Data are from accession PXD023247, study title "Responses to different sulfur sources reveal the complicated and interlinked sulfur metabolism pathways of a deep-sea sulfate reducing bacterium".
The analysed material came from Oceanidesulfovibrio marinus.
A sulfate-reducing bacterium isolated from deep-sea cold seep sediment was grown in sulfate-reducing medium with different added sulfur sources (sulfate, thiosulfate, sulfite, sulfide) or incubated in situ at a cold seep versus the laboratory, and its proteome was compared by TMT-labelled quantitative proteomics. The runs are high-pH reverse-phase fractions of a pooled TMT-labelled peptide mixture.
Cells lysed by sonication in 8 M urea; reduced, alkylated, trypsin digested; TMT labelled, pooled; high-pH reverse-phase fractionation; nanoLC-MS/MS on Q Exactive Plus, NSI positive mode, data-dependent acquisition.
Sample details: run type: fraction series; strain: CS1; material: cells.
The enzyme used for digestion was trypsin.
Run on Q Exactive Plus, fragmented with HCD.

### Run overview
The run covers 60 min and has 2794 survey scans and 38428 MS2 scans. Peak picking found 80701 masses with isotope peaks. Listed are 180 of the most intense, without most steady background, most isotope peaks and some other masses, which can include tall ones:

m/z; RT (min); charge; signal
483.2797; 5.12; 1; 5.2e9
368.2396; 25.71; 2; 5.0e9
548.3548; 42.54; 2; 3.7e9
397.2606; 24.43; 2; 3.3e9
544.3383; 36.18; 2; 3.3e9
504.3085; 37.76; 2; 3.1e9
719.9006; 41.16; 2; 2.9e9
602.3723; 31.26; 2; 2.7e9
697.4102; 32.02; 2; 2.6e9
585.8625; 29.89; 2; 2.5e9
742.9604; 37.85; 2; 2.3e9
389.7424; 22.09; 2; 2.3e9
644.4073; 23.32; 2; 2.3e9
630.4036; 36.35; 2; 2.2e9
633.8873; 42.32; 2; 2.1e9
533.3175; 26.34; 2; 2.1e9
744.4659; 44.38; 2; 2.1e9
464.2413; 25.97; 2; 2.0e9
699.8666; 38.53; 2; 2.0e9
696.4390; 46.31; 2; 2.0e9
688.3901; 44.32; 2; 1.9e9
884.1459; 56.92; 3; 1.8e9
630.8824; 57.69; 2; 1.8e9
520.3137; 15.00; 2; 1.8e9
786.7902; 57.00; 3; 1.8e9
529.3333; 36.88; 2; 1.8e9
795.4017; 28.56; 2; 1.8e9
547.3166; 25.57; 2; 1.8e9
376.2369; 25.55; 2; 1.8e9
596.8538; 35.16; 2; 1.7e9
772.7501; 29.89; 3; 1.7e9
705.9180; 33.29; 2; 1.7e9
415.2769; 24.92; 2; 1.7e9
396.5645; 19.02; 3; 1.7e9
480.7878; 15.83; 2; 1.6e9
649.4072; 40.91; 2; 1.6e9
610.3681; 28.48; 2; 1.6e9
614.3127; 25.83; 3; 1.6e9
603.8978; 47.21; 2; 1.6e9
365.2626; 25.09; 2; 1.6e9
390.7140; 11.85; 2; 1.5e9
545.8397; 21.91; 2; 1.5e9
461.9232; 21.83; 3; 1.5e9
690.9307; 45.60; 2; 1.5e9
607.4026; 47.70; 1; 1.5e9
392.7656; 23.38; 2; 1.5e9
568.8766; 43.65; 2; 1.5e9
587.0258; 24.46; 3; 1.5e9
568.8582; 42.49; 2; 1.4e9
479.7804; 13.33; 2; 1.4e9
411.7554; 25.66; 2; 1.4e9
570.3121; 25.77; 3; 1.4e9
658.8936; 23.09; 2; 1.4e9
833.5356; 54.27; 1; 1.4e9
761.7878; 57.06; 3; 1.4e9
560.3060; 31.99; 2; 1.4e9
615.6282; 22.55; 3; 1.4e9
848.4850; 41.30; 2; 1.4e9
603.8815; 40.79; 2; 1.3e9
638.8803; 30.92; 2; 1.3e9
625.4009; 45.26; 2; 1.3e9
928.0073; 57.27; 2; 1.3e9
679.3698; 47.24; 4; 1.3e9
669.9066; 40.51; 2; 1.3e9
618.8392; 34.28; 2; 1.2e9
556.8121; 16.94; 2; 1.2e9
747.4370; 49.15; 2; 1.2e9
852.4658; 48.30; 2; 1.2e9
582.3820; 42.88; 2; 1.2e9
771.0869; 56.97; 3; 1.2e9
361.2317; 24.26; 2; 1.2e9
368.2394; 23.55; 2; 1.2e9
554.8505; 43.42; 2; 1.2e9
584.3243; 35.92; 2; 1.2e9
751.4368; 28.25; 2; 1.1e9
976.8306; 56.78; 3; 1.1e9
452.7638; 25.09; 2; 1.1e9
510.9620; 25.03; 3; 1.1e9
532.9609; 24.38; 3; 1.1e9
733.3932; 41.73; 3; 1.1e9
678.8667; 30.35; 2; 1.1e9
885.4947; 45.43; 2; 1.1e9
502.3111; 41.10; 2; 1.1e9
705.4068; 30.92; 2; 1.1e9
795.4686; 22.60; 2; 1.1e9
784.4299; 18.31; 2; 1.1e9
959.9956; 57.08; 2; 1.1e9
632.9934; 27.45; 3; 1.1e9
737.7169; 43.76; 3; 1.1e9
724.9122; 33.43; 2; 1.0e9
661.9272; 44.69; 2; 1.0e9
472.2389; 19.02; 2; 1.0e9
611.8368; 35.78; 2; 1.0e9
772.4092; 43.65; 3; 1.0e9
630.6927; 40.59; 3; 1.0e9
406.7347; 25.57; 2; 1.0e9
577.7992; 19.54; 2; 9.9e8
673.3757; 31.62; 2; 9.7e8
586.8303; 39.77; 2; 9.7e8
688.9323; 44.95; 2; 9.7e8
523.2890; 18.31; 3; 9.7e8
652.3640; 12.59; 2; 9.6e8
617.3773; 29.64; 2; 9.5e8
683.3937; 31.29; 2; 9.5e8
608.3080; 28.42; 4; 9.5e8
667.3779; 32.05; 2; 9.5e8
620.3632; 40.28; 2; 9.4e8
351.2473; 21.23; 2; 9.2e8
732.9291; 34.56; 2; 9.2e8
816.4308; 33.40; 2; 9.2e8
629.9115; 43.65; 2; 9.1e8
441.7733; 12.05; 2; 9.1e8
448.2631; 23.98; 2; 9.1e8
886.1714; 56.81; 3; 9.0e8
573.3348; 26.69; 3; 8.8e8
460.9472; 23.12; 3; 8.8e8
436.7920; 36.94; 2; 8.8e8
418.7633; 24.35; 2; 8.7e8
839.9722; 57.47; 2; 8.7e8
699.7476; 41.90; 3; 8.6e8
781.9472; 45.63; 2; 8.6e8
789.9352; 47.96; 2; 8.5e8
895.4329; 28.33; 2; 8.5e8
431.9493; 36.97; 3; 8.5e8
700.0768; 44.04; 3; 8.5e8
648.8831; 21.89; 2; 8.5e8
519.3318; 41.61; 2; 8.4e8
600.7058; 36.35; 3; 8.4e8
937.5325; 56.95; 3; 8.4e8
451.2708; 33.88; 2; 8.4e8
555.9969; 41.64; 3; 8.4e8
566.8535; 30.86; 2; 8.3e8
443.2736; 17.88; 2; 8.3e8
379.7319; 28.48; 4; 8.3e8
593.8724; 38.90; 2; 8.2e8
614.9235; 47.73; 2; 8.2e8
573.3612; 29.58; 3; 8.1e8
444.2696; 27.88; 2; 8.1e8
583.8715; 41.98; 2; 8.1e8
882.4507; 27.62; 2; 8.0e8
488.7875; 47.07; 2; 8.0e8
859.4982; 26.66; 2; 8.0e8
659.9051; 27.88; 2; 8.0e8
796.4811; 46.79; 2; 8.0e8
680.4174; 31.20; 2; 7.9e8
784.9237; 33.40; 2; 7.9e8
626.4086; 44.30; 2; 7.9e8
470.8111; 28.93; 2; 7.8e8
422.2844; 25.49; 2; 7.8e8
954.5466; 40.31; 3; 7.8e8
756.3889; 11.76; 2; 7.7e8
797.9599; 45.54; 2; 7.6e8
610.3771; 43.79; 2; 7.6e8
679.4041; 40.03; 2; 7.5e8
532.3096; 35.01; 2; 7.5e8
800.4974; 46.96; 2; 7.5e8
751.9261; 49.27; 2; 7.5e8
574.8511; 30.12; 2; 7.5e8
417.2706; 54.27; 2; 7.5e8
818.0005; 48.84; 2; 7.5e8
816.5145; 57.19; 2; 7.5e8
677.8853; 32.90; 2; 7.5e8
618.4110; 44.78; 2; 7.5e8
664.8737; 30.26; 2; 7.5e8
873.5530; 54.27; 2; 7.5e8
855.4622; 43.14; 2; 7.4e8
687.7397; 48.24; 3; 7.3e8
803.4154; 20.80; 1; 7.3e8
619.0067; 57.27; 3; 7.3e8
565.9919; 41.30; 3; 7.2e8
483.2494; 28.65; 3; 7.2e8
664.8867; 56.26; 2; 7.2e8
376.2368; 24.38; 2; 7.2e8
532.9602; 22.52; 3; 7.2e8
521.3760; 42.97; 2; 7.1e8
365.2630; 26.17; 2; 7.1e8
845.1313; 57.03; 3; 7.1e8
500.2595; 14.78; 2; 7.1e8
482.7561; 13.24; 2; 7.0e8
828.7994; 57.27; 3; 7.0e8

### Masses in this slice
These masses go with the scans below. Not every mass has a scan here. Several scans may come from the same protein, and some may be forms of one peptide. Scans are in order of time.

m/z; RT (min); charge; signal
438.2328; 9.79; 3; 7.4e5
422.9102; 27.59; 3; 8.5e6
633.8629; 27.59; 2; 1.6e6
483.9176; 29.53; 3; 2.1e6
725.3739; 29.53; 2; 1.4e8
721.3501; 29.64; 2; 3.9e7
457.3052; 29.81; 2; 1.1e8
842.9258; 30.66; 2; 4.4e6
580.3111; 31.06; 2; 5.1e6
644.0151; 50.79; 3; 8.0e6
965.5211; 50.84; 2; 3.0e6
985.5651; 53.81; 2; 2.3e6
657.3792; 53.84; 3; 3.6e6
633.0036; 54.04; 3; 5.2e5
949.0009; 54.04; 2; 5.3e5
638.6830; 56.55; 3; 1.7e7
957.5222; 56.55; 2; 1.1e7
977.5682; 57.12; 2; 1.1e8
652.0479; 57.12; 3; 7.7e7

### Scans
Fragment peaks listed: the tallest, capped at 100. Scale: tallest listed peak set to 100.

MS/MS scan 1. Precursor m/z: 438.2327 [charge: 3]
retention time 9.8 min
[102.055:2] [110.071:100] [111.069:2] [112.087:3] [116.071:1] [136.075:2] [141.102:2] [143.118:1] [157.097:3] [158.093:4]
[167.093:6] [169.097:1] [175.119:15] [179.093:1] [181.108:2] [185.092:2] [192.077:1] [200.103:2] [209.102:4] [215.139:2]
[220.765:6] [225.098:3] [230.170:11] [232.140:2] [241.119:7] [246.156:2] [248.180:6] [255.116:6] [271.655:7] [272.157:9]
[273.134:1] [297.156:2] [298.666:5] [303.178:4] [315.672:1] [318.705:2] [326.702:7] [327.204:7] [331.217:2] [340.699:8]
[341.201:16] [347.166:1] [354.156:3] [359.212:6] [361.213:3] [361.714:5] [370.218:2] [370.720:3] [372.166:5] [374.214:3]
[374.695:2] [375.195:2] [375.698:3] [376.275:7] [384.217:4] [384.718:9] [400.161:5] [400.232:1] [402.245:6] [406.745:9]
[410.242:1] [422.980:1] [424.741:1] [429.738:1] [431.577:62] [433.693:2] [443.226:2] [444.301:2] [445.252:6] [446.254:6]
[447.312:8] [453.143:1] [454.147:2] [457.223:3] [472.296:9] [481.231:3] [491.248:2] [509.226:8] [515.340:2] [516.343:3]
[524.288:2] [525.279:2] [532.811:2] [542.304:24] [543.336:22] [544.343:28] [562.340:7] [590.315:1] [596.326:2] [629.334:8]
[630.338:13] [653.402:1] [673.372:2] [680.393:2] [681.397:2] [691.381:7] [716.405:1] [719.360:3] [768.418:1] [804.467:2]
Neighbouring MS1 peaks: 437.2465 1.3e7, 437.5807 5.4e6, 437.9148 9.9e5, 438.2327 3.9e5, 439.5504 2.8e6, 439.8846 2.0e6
Leading candidate: HAYHIEDAK(+229.16)
Confidence: high, 90%
From: Trehalose 6-phosphate synthase (E8L03_05590, A0ABX6NCW7)
Annotation: 110.071 = immonium H; 230.170 = tag ion; 447.312 = y2; 509.226 = b4; 691.381 = y4; 562.340 = y3; 376.275 = y1; 255.116 = b4²⁺; 372.166 = b3; 209.102 = b2; 481.231 = a4; 354.156 = b3-H2O; 136.075 = immonium Y; 181.108 = a2; 433.693 = b7²⁺; 102.055 = immonium E; 673.372 = y4-H2O; 804.467 = y5

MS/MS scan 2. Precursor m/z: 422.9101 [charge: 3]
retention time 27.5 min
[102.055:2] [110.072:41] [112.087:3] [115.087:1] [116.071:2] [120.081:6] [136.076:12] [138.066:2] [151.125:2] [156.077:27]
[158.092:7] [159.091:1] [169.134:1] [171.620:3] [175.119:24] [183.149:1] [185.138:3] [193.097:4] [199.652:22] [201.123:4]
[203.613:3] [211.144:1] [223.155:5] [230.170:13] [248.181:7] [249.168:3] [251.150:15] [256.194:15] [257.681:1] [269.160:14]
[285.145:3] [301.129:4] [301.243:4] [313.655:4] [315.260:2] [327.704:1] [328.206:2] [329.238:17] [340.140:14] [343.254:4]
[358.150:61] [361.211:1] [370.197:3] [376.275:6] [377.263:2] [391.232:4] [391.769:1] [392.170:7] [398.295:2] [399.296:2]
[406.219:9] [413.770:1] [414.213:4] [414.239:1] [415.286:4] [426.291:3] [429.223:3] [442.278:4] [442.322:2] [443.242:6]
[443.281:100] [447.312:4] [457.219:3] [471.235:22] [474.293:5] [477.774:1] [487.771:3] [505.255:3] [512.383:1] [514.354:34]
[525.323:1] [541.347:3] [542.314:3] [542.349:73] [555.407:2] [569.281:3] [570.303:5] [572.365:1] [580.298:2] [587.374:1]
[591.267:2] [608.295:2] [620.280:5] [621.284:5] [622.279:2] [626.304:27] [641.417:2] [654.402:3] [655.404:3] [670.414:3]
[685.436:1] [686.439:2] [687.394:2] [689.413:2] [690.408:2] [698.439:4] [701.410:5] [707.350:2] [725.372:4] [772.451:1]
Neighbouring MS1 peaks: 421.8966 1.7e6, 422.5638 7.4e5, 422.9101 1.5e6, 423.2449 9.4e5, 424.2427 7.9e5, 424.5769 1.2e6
Leading candidate: (+229.16)-VNVVGYHLH
Confidence: very high, 99%
From: Alpha-acetolactate decarboxylase (budA, A0ABX6NCM6)
Annotation: 443.281 = b2; 542.349 = b3; 358.150 = internal GYH; 110.072 = immonium H; 514.354 = a3; 156.077 = y1; 626.304 = y5; 471.235 = internal GYHL; 329.238 = b1; 251.150 = y2-H2O; 269.160 = y2; 230.170 = tag ion; 136.076 = immonium Y; 406.219 = y3; 415.286 = a2; 313.655 = y5²⁺; 301.129 = internal YH; 725.372 = y6; 301.243 = a1; 414.213 = internal YHL; 698.439 = b5; 569.281 = y4; 203.613 = y3²⁺; 457.219 = internal VGYH; 285.145 = y4²⁺; 641.417 = b4; 138.066 = y1-H2O; 525.323 = b3-NH3

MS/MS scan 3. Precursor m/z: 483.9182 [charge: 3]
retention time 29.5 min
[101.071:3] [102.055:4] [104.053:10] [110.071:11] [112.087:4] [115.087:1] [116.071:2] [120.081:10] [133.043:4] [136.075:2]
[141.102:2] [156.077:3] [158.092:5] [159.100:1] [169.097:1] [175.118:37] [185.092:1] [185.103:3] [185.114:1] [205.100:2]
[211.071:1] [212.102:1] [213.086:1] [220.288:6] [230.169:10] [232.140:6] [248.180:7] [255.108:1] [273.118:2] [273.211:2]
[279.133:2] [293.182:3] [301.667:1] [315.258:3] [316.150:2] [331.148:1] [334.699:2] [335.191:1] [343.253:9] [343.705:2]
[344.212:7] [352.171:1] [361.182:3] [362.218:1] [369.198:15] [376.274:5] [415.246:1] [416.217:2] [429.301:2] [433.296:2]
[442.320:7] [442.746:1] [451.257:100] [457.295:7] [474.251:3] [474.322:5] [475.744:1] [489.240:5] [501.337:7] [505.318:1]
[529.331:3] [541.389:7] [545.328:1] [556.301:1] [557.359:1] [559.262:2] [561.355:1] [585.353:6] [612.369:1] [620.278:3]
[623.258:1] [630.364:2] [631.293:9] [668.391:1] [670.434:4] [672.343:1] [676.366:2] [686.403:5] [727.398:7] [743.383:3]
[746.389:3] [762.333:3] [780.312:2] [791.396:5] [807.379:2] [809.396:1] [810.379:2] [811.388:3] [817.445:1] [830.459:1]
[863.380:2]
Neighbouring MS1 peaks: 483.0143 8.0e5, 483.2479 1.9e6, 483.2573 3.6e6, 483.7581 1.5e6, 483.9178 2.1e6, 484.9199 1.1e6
Leading candidate: (+229.16)-IVVEC(+57.02)MQEGR
Confidence: very high, 99%
From: HTH gntR-type domain-containing protein (DQK91_07995, A0A6P1ZIK3)
Annotation: 175.118 = y1; 230.169 = tag ion; 104.053 = immonium M; 343.253 = b1; 442.320 = b2; 541.389 = b3; 232.140 = y2; 158.092 = y1-NH3; 489.240 = y4; 102.055 = immonium E; 133.043 = immonium C(cam); 112.087 = immonium R-NH3; 670.434 = b4; 620.278 = y5; 101.071 = immonium Q; 315.258 = a1; 361.182 = y3; 780.312 = y6; 830.459 = b5
Looks chimeric with: (+229.16)-NLQTMFDHGR/3 at m/z 483.25, with 369.198 = y3; 457.295 = b2; 585.353 = b3; 631.293 = y5; 686.403 = b4; 762.333 = y6; 817.445 = b5; 863.380 = y7

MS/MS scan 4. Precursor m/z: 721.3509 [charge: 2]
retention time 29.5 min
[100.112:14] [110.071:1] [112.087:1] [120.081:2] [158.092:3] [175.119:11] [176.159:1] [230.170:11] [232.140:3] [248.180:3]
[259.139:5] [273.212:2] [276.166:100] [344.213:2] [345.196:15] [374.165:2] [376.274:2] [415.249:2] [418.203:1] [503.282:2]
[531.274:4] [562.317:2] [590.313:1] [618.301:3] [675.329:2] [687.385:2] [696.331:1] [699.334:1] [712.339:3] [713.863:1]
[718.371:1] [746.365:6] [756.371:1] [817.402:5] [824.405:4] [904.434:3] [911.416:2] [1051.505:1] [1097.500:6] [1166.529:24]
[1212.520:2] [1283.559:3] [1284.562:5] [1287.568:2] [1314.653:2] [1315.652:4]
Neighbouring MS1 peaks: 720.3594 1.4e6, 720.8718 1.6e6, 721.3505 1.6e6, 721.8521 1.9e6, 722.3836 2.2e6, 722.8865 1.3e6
Leading candidate: (+229.16)-DWSGAASFDTR
Confidence: very high, 99%
From: Uncharacterized protein (DQK91_08585, A0A6P1ZIJ4)
Annotation: 276.166 = y2; 1166.529 = b9; 345.196 = b1; 175.119 = y1; 230.170 = tag ion; 1097.500 = y10; 746.365 = b5; 259.139 = y2-NH3; 817.402 = b6; 531.274 = b2; 904.434 = b7; 618.301 = b3; 158.092 = y1-NH3; 712.339 = precursor-H2O²⁺; 675.329 = b4; 120.081 = immonium F; 911.416 = y9; 503.282 = a2; 374.165 = y3-NH3; 718.371 = a5; 1051.505 = b8; 112.087 = immonium R-NH3; 590.313 = a3; 696.331 = y6

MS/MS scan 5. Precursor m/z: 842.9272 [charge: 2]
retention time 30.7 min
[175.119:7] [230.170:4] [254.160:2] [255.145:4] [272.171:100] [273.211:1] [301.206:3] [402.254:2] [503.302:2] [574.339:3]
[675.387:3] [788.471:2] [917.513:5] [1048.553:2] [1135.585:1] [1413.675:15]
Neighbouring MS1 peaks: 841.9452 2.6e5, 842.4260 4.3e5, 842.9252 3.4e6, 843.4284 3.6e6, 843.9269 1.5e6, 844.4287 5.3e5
Leading candidate: (+229.16)-ATTATLEMSYDPR
Confidence: very high, 99%
From: Uncharacterized protein (DQK91_08585, A0A6P1ZIJ4)
Annotation: 272.171 = y2; 1413.675 = b11; 175.119 = y1; 917.513 = b7; 255.145 = y2-NH3; 230.170 = tag ion; 301.206 = b1; 675.387 = b5; 574.339 = b4; 788.471 = b6; 1048.553 = b8; 503.302 = b3; 402.254 = b2; 254.160 = y2-H2O; 273.211 = a1; 1135.585 = b9

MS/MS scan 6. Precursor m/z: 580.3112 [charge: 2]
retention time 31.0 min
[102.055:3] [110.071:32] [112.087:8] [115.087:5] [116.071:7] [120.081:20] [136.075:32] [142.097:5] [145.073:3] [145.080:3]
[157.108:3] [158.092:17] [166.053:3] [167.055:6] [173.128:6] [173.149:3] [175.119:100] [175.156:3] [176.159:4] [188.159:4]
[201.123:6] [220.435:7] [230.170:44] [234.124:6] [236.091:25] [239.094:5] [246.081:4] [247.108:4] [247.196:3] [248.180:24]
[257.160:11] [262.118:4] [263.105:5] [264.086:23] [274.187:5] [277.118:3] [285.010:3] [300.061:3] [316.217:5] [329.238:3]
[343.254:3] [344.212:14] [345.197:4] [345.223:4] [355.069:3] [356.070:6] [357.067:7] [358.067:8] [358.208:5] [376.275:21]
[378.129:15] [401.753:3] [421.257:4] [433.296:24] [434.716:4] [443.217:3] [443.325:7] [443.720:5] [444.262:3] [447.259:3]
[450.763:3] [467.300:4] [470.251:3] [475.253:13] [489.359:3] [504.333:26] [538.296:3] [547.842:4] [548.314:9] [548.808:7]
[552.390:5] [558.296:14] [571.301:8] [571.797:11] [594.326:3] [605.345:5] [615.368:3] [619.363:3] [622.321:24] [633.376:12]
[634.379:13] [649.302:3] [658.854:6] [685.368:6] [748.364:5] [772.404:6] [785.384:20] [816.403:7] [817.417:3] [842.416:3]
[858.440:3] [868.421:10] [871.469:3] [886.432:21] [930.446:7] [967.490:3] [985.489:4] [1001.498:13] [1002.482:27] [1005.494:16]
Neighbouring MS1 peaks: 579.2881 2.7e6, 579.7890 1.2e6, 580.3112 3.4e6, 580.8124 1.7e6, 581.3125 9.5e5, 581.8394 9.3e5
Leading candidate: (+229.16)-NMFYTVR
Confidence: very high, 99%
From: Alpha-acetolactate decarboxylase (budA, A0ABX6NCM6)
Annotation: 175.119 = y1; 230.170 = tag ion; 136.075 = immonium Y; 622.321 = b3; 886.432 = b5; 120.081 = immonium F; 785.384 = b4; 158.092 = y1-NH3; 344.212 = b1; 475.253 = b2; 257.160 = y2-NH3; 571.797 = precursor-NH3²⁺; 868.421 = b5-H2O; 571.301 = precursor-H2O²⁺; 112.087 = immonium R-NH3; 816.403 = y6; 685.368 = y5; 274.187 = y2; 358.208 = y3-NH3; 316.217 = a1; 447.259 = a2; 594.326 = a3; 967.490 = b6-H2O; 157.108 = y1-H2O; 538.296 = y4; 858.440 = a5

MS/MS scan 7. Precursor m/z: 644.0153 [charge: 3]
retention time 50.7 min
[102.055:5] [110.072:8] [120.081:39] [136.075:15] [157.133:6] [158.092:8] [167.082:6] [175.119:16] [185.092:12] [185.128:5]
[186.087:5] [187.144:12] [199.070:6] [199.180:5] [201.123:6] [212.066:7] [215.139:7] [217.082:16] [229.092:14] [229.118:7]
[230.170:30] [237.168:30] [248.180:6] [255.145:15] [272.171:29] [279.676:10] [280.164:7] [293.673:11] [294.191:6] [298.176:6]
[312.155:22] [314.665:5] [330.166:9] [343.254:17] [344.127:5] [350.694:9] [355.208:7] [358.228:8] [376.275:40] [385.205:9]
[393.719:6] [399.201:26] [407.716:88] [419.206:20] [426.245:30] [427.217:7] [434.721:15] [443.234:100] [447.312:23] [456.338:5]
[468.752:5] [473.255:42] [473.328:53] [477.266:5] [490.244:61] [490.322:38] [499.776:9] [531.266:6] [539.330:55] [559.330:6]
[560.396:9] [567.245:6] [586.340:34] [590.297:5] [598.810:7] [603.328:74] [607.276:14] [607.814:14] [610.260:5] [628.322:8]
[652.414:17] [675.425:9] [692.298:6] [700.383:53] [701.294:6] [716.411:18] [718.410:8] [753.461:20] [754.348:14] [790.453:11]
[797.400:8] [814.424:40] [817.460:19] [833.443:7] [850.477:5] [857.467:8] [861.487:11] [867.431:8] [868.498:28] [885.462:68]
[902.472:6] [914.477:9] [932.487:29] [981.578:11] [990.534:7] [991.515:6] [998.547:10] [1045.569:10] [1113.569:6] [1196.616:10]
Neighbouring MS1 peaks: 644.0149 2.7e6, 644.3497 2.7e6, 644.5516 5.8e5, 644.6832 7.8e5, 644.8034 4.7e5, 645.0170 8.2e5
Leading candidate: (+229.16)-QDLNNALDTLLAM(+15.99)PR
Confidence: very high, 99%
From: Trehalose 6-phosphate synthase (E8L03_05590, A0ABX6NCW7)
Annotation: 603.328 = y5; 885.462 = b6; 490.244 = y4; 539.330 = y5-CH4SO; 700.383 = b4; 473.255 = b2; 814.424 = b5; 586.340 = b3; 426.245 = y4-CH4SO; 230.170 = tag ion; 272.171 = y2; 932.487 = y8; 312.155 = internal LDT-H2O; 753.461 = y7-CH4SO; 419.206 = y3; 817.460 = y7; 716.411 = y6; 652.414 = y6-CH4SO; 175.119 = y1; 255.145 = y2-NH3; 981.578 = y9-CH4SO; 1196.616 = b9-H2O; 998.547 = b7; 1045.569 = y9; 914.477 = y8-H2O; 330.166 = internal LDT; 857.467 = a6; 797.400 = b5-NH3; 358.228 = b1; 158.092 = y1-NH3; 355.208 = y3-CH4SO; 1113.569 = b8

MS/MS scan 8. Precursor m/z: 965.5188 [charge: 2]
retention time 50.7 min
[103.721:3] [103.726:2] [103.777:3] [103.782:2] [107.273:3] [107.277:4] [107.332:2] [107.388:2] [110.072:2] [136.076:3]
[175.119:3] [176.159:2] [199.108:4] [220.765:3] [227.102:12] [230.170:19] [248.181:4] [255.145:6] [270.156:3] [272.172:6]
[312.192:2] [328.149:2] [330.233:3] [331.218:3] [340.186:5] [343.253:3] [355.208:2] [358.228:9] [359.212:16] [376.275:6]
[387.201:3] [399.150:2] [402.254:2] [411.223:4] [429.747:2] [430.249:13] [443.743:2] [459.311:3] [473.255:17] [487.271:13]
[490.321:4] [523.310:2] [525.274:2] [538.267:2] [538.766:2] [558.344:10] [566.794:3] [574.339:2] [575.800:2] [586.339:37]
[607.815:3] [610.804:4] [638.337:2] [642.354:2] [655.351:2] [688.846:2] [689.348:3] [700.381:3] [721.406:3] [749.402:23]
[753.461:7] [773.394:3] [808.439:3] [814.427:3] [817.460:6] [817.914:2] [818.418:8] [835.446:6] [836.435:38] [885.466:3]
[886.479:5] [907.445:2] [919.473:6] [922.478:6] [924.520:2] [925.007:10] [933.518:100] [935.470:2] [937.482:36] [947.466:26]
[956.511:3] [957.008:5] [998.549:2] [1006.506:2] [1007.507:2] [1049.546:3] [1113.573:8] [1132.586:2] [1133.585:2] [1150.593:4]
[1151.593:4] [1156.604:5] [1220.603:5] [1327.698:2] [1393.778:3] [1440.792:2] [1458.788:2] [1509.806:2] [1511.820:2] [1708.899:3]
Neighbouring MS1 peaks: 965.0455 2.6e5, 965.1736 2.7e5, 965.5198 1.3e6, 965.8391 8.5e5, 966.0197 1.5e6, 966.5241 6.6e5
Same neutral mass as scan 7, in a different charge state and at about the same time. Recurring here: scan 7's b4, b5, b6, b7, b8, y1, y2 and y7.
Leading candidate: (+229.16)-QDLNNALDTLLAM(+15.99)PR
Confidence: very high, 99%
From: Trehalose 6-phosphate synthase (E8L03_05590, A0ABX6NCW7)
Annotation: 933.518 = precursor-CH4SO²⁺; 586.339 = b3; 230.170 = tag ion; 473.255 = b2; 558.344 = a3; 358.228 = b1; 1113.573 = b8; 753.461 = y7-CH4SO; 255.145 = y2-NH3; 817.460 = y7; 272.172 = y2; 957.008 = precursor-NH3²⁺; 885.466 = b6; 700.381 = b4; 1393.778 = y13-CH4SO; 814.427 = b5; 175.119 = y1; 956.511 = precursor-H2O²⁺; 330.233 = a1; 998.549 = b7; 1511.820 = b12; 1440.792 = b11; 355.208 = y3-CH4SO; 1327.698 = b10

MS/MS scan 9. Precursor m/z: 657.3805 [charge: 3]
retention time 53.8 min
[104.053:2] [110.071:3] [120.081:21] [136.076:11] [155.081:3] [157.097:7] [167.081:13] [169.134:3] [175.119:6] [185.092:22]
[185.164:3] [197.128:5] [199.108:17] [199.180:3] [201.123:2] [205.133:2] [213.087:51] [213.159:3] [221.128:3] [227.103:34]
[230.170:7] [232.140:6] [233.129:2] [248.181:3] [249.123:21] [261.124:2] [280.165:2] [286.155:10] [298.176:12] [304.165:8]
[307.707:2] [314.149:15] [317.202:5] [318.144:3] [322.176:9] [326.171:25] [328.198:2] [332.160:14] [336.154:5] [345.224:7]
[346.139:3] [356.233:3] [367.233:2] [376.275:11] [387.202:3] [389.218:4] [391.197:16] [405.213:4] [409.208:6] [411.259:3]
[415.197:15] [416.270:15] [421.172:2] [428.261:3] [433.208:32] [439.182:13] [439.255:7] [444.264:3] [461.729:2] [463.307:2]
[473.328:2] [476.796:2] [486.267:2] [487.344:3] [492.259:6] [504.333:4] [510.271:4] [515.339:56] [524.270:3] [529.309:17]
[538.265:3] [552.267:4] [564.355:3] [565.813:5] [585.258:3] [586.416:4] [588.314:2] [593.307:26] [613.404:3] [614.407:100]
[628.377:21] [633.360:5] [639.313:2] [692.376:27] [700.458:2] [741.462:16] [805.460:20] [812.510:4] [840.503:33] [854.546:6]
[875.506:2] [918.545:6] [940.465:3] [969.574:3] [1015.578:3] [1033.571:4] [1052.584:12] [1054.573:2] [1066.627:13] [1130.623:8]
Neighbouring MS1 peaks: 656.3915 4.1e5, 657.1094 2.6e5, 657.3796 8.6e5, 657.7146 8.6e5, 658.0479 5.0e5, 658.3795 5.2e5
Leading candidate: (+229.16)-SVVVPEPDILVTM(+15.99)LGR
Confidence: very high, 99%
From: Trehalose 6-phosphate synthase (E8L03_05590, A0ABX6NCW7)
Annotation: 614.407 = b4; 515.339 = b3; 840.503 = b6; 692.376 = y6; 593.307 = y5; 326.171 = internal VPE; 628.377 = y6-CH4SO; 805.460 = y7; 529.309 = y5-CH4SO; 741.462 = y7-CH4SO; 416.270 = b2; 1066.627 = y10-CH4SO; 439.182 = internal PEPD; 1052.584 = b8; 1130.623 = y10; 230.170 = tag ion; 345.224 = y3; 439.255 = internal PDIL; 918.545 = y8; 175.119 = y1; 854.546 = y8-CH4SO; 232.140 = y2; 492.259 = y4; 565.813 = y10²⁺; 317.202 = b1; 812.510 = a6; 586.416 = a4; 552.267 = internal PEPDI; 1033.571 = y9; 487.344 = a3; 969.574 = y9-CH4SO; 428.261 = y4-CH4SO; 104.053 = immonium M; 328.198 = y3-NH3

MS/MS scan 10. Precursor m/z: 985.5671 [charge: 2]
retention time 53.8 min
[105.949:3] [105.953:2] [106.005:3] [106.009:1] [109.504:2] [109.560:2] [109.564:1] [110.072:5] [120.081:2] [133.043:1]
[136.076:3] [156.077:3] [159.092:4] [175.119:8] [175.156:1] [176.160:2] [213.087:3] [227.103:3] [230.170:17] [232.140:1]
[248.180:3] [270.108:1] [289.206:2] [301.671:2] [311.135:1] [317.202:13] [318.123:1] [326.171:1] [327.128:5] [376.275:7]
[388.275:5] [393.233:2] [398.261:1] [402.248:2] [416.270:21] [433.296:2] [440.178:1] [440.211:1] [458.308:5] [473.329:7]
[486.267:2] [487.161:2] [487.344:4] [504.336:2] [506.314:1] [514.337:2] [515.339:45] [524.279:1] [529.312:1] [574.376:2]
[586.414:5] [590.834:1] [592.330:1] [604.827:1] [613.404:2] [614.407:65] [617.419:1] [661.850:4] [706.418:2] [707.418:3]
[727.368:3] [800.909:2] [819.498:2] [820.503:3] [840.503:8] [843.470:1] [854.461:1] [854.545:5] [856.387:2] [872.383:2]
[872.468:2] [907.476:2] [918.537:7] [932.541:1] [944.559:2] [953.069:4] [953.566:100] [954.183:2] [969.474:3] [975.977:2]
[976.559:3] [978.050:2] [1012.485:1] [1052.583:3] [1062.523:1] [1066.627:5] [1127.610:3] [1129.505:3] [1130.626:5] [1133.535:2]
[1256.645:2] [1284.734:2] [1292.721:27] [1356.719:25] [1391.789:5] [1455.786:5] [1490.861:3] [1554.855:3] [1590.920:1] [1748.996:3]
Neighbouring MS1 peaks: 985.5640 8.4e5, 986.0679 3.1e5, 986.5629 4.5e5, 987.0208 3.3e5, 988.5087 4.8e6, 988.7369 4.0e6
The same neutral mass as scan 9, at another charge and at about the same time. Shared peaks include that scan's b3, b4, b6, b8, y1, y2, y8 and y10.
Leading candidate: (+229.16)-SVVVPEPDILVTM(+15.99)LGR
Confidence: very high, 99%
From: Trehalose 6-phosphate synthase (E8L03_05590, A0ABX6NCW7)
Annotation: 953.566 = precursor-CH4SO²⁺; 614.407 = b4; 515.339 = b3; 1292.721 = y12-CH4SO; 1356.719 = y12; 416.270 = b2; 230.170 = tag ion; 317.202 = b1; 175.119 = y1; 840.503 = b6; 918.537 = y8; 854.545 = y8-CH4SO; 586.414 = a4; 1066.627 = y10-CH4SO; 1130.626 = y10; 1455.786 = y13; 388.275 = a2; 1391.789 = y13-CH4SO; 487.344 = a3; 1554.855 = y14; 227.103 = internal PE; 1052.583 = b8; 976.559 = precursor-H2O²⁺; 1490.861 = y14-CH4SO; 213.087 = internal PD; 289.206 = a1; 529.312 = y5-CH4SO; 398.261 = b2-H2O; 326.171 = internal VPE; 232.140 = y2

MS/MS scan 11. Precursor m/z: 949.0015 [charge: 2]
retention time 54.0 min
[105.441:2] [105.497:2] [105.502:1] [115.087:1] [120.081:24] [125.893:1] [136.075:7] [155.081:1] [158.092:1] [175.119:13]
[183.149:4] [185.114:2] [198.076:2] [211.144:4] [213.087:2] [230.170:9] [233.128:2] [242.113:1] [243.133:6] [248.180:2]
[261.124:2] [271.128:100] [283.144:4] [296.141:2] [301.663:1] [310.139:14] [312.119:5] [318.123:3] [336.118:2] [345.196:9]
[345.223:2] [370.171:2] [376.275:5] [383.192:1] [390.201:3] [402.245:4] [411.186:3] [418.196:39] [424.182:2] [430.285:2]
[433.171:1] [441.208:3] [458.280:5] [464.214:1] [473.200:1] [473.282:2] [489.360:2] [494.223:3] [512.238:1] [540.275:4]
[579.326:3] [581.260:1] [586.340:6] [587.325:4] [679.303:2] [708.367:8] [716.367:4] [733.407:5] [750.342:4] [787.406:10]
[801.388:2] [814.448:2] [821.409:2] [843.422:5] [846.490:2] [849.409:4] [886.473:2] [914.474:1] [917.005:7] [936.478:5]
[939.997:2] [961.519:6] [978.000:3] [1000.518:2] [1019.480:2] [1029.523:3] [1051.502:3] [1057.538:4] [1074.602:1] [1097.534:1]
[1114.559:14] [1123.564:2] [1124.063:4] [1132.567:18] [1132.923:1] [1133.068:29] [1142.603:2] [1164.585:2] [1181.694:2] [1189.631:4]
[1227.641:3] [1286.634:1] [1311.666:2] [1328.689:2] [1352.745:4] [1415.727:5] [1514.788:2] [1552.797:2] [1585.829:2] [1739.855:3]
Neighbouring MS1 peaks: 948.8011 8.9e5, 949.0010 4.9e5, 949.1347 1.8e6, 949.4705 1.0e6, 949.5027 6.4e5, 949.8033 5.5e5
Leading candidate: (+229.16)-DLQFIDLDEASFVR
Confidence: very high, 99%
From: Trehalose 6-phosphate synthase (E8L03_05590, A0ABX6NCW7)
Annotation: 120.081 = immonium F; 175.119 = y1; 345.196 = b1; 230.170 = tag ion; 708.367 = y6; 961.519 = b6; 586.340 = b3; 936.478 = y8; 458.280 = b2; 733.407 = b4; 1189.631 = b8; 579.326 = y5; 1051.502 = y9; 939.997 = precursor-H2O²⁺; 1311.666 = y11; 1552.797 = y13; 1164.585 = y10; 846.490 = b5; 430.285 = a2; 158.092 = y1-NH3; 1074.602 = b7

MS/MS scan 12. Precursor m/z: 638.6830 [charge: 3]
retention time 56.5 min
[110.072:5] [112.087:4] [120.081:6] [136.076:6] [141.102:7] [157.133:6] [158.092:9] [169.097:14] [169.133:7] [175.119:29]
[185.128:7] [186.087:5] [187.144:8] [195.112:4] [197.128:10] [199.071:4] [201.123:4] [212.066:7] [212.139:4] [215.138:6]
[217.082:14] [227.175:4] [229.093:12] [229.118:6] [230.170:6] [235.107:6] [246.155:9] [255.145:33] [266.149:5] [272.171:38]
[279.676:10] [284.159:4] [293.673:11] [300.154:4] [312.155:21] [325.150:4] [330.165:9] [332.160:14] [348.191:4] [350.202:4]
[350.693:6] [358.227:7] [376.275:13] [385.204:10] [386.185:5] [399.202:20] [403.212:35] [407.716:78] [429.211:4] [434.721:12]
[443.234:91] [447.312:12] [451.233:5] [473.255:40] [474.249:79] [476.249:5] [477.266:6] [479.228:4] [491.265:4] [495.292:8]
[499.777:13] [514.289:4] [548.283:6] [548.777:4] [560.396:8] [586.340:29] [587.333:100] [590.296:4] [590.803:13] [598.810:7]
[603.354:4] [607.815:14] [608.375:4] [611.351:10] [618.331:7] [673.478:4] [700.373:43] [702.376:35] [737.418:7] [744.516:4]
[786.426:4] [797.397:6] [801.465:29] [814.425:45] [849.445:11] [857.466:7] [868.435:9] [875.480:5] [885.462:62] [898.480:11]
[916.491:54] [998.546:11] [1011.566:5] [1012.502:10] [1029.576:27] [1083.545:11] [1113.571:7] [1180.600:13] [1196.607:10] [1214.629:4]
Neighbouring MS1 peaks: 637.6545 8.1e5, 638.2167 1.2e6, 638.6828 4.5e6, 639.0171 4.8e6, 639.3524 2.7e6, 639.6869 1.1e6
Relative to scan 8, this peptide measures about 16.00 Da lighter. Recurring here: that scan's b2, b3, b5, b6, b7, b8, y1 and y2. Moved by the same mass: that scan's y7 to 801.465.
Leading candidate: (+229.16)-QDLNNALDTLLAMPR
Confidence: very high, 99%
From: Trehalose 6-phosphate synthase (E8L03_05590, A0ABX6NCW7)
Annotation: 587.333 = y5; 474.249 = y4; 885.462 = b6; 916.491 = y8; 814.425 = b5; 473.255 = b2; 272.171 = y2; 403.212 = y3; 255.145 = y2-NH3; 801.465 = y7; 586.340 = b3; 175.119 = y1; 1029.576 = y9; 312.155 = internal LDT-H2O; 217.082 = internal DT; 229.093 = internal NN; 998.546 = b7; 898.480 = y8-H2O; 1196.607 = b9-H2O; 385.204 = y3-H2O; 197.128 = internal TL-H2O; 868.435 = b6-NH3; 330.165 = internal LDT; 158.092 = y1-NH3; 187.144 = internal TL-CO; 358.227 = b1; 857.466 = a6; 1113.571 = b8; 185.128 = internal AL; 230.170 = tag ion; 797.397 = b5-NH3; 157.133 = internal AL-CO; 215.138 = internal TL; 229.118 = internal DL; 386.185 = y3-NH3; 1011.566 = y9-H2O; 186.087 = internal NA; 300.154 = internal ALD; 201.123 = internal DL-CO; 786.426 = a5; 227.175 = internal LL; 199.071 = internal DT-H2O; 1214.629 = b9; 112.087 = immonium R-NH3

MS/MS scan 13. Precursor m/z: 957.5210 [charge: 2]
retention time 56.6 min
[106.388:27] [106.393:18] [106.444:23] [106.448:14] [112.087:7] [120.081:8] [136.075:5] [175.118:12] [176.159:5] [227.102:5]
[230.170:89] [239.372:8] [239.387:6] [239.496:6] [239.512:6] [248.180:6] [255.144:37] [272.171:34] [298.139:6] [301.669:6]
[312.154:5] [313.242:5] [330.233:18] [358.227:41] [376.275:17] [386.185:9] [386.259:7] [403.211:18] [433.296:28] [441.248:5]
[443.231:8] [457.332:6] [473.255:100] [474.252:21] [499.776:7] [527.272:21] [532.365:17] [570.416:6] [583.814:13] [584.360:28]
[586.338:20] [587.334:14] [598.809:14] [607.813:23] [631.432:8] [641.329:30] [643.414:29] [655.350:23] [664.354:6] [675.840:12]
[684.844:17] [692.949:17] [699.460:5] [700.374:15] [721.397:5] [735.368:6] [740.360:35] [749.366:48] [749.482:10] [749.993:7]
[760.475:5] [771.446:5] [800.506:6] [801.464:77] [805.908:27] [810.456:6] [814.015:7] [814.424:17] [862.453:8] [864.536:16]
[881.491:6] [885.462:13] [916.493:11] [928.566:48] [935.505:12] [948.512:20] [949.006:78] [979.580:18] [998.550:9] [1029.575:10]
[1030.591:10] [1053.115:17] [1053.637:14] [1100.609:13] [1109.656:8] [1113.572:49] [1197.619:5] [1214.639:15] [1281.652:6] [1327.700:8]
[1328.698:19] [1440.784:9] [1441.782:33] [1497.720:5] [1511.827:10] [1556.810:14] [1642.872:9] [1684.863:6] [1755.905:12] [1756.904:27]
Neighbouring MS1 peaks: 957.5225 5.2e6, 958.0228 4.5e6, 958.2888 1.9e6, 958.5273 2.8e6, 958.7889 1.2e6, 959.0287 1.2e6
Same neutral mass as scan 12, in a different charge state and at about the same time. The peaks in common include that scan's y1, y2, y3, y4, y5, y7, y8 and y9.
Leading candidate: (+229.16)-QDLNNALDTLLAMPR
Confidence: very high, 99%
From: Trehalose 6-phosphate synthase (E8L03_05590, A0ABX6NCW7)
Annotation: 473.255 = b2; 230.170 = tag ion; 949.006 = precursor-NH3²⁺; 801.464 = y7; 1113.572 = b8; 358.227 = b1; 255.144 = y2-NH3; 272.171 = y2; 1441.782 = y13; 474.252 = y4; 948.512 = precursor-H2O²⁺; 586.338 = b3; 1328.698 = y12; 330.233 = a1; 403.211 = y3; 814.424 = b5; 700.374 = b4; 1556.810 = y14; 587.334 = y5; 1100.609 = y10; 885.462 = b6; 175.118 = y1; 916.493 = y8; 1511.827 = b12; 1029.575 = y9; 386.185 = y3-NH3; 998.550 = b7; 1440.784 = b11; 1642.872 = b13; 1327.700 = b10; 112.087 = immonium R-NH3; 721.397 = y13²⁺; 1197.619 = y11-NH3

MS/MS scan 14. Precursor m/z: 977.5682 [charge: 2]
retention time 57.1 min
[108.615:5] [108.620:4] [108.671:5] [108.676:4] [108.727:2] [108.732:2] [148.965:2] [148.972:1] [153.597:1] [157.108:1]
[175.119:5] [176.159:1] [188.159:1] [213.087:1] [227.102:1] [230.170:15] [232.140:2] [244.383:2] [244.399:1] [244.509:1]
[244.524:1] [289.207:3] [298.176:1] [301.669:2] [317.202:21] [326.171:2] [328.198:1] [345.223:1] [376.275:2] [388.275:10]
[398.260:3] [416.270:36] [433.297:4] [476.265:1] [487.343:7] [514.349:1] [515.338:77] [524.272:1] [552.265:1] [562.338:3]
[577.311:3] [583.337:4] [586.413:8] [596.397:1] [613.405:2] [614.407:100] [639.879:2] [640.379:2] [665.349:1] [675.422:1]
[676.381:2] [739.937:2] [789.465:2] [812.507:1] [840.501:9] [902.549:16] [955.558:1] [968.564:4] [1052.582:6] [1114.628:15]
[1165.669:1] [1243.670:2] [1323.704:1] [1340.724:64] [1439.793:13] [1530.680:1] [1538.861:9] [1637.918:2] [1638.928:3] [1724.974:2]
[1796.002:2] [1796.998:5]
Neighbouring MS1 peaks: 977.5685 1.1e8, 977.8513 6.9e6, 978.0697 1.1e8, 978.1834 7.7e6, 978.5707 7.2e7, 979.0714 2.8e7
Relative to scan 10, this peptide measures about 16.00 Da lighter. The peaks in common include that scan's b1, b2, b3, b4, b6, b8, y1 and y2. Moved by the same mass: that scan's y8 to 902.549, y10 to 1114.628, y12 to 1340.724, y13 to 1439.793, y14 to 1538.861.
Leading candidate: (+229.16)-SVVVPEPDILVTMLGR
Confidence: very high, 99%
From: Trehalose 6-phosphate synthase (E8L03_05590, A0ABX6NCW7)
Annotation: 614.407 = b4; 515.338 = b3; 1340.724 = y12; 416.270 = b2; 317.202 = b1; 902.549 = y8; 1114.628 = y10; 230.170 = tag ion; 1439.793 = y13; 388.275 = a2; 840.501 = b6; 1538.861 = y14; 586.413 = a4; 487.343 = a3; 1052.582 = b8; 175.119 = y1; 968.564 = precursor-H2O²⁺; 289.207 = a1; 398.260 = b2-H2O; 577.311 = y5; 1638.928 = y15 13C; 1637.918 = y15; 326.171 = internal VPE; 1243.670 = y11; 789.465 = y7; 232.140 = y2; 676.381 = y6; 227.102 = internal PE; 552.265 = internal PEPDI; 665.349 = internal PEPDIL; 1323.704 = y12-NH3; 812.507 = a6; 213.087 = internal PD; 476.265 = y4; 1165.669 = b9; 345.223 = y3; 596.397 = b4-H2O; 328.198 = y3-NH3; 157.108 = y1-H2O

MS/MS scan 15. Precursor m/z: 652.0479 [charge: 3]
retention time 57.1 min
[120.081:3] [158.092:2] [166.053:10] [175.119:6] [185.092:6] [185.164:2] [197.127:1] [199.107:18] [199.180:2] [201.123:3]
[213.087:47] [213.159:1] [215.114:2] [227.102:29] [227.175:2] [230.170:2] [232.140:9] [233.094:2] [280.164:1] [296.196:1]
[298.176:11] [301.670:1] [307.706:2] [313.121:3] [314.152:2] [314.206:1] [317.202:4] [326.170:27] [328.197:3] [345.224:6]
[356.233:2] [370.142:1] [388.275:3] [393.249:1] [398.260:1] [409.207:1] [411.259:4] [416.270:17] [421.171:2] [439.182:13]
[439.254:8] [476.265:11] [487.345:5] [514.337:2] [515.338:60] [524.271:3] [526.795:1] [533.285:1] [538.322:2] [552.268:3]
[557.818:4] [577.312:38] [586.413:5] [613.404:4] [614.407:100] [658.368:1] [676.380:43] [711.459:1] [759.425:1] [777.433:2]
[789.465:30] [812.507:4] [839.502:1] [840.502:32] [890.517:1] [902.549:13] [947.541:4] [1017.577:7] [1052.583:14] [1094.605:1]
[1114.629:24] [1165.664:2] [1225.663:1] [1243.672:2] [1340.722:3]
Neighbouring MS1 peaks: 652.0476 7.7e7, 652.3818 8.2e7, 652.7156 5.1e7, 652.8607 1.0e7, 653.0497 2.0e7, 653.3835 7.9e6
Same neutral mass as scan 14, at another charge and at about the same time. Shared peaks include scan 14's y4, y5, y6, y7, y8, y10, y11 and y12.
Leading candidate: (+229.16)-SVVVPEPDILVTMLGR
Confidence: very high, 99%
From: Trehalose 6-phosphate synthase (E8L03_05590, A0ABX6NCW7)
Annotation: 614.407 = b4; 515.338 = b3; 213.087 = internal PD; 676.380 = y6; 577.312 = y5; 840.502 = b6; 789.465 = y7; 227.102 = internal PE; 326.170 = internal VPE; 1114.629 = y10; 199.107 = internal PE-CO; 416.270 = b2; 1052.583 = b8; 902.549 = y8; 439.182 = internal PEPD; 476.265 = y4; 232.140 = y2; 439.254 = internal PDIL; 1017.577 = y9; 175.119 = y1; 345.224 = y3; 185.092 = internal PD-CO; 586.413 = a4; 487.345 = a3; 812.507 = a6; 317.202 = b1; 557.818 = y10²⁺; 552.268 = internal PEPDI; 328.197 = y3-NH3; 201.123 = internal VT; 1340.722 = y12; 388.275 = a2; 227.175 = internal IL; 1165.664 = b9; 199.180 = internal IL-CO; 230.170 = tag ion; 215.114 = y2-NH3; 538.322 = internal PDILV; 185.164 = internal LV-CO; 233.094 = internal TM; 158.092 = y1-NH3; 1243.672 = y11; 1225.663 = y11-H2O; 296.196 = internal VVP; 213.159 = internal LV; 197.127 = internal VP; 398.260 = b2-H2O; 711.459 = b5; 658.368 = y6-H2O; 314.206 = internal LVT

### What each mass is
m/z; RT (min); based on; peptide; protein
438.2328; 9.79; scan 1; HAYHIEDAK(+229.16); Trehalose 6-phosphate synthase (A0ABX6NCW7)
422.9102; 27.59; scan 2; (+229.16)-VNVVGYHLH; budA
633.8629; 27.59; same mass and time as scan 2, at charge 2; (+229.16)-VNVVGYHLH; budA
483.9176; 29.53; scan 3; (+229.16)-IVVEC(+57.02)MQEGR; HTH gntR-type domain-containing protein (A0A6P1ZIK3)
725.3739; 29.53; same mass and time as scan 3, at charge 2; (+229.16)-IVVEC(+57.02)MQEGR; HTH gntR-type domain-containing protein (A0A6P1ZIK3)
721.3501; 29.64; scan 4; (+229.16)-DWSGAASFDTR; Uncharacterized protein (A0A6P1ZIJ4)
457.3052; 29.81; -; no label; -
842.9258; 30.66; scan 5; (+229.16)-ATTATLEMSYDPR; Uncharacterized protein (A0A6P1ZIJ4)
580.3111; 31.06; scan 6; (+229.16)-NMFYTVR; budA
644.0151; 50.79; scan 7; (+229.16)-QDLNNALDTLLAM(+15.99)PR; Trehalose 6-phosphate synthase (A0ABX6NCW7)
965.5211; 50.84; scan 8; (+229.16)-QDLNNALDTLLAM(+15.99)PR; Trehalose 6-phosphate synthase (A0ABX6NCW7)
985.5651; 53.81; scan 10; (+229.16)-SVVVPEPDILVTM(+15.99)LGR; Trehalose 6-phosphate synthase (A0ABX6NCW7)
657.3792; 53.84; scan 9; (+229.16)-SVVVPEPDILVTM(+15.99)LGR; Trehalose 6-phosphate synthase (A0ABX6NCW7)
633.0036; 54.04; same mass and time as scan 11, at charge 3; (+229.16)-DLQFIDLDEASFVR; Trehalose 6-phosphate synthase (A0ABX6NCW7)
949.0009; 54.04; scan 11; (+229.16)-DLQFIDLDEASFVR; Trehalose 6-phosphate synthase (A0ABX6NCW7)
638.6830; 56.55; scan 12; (+229.16)-QDLNNALDTLLAMPR; Trehalose 6-phosphate synthase (A0ABX6NCW7)
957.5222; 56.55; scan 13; (+229.16)-QDLNNALDTLLAMPR; Trehalose 6-phosphate synthase (A0ABX6NCW7)
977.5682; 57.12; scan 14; (+229.16)-SVVVPEPDILVTMLGR; Trehalose 6-phosphate synthase (A0ABX6NCW7)
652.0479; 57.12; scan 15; (+229.16)-SVVVPEPDILVTMLGR; Trehalose 6-phosphate synthase (A0ABX6NCW7)

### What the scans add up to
- Scans 1, 7, 8, 9, 10, 11, 12, 13, 14 and 15: 4 peptides of Trehalose 6-phosphate synthase (E8L03_05590, A0ABX6NCW7). These scans cover residues 47-61, 94-107, 216-224 and 391-406 of its 408 residues.
- Scans 2 and 6: 2 peptides of Alpha-acetolactate decarboxylase (budA, A0ABX6NCM6). These scans cover residues 138-144 and 198-206 of its 264 residues.
- Scans 4 and 5: 2 peptides of Uncharacterized protein (DQK91_08585, A0A6P1ZIJ4). These scans cover residues 78-88 and 197-209 of its 284 residues.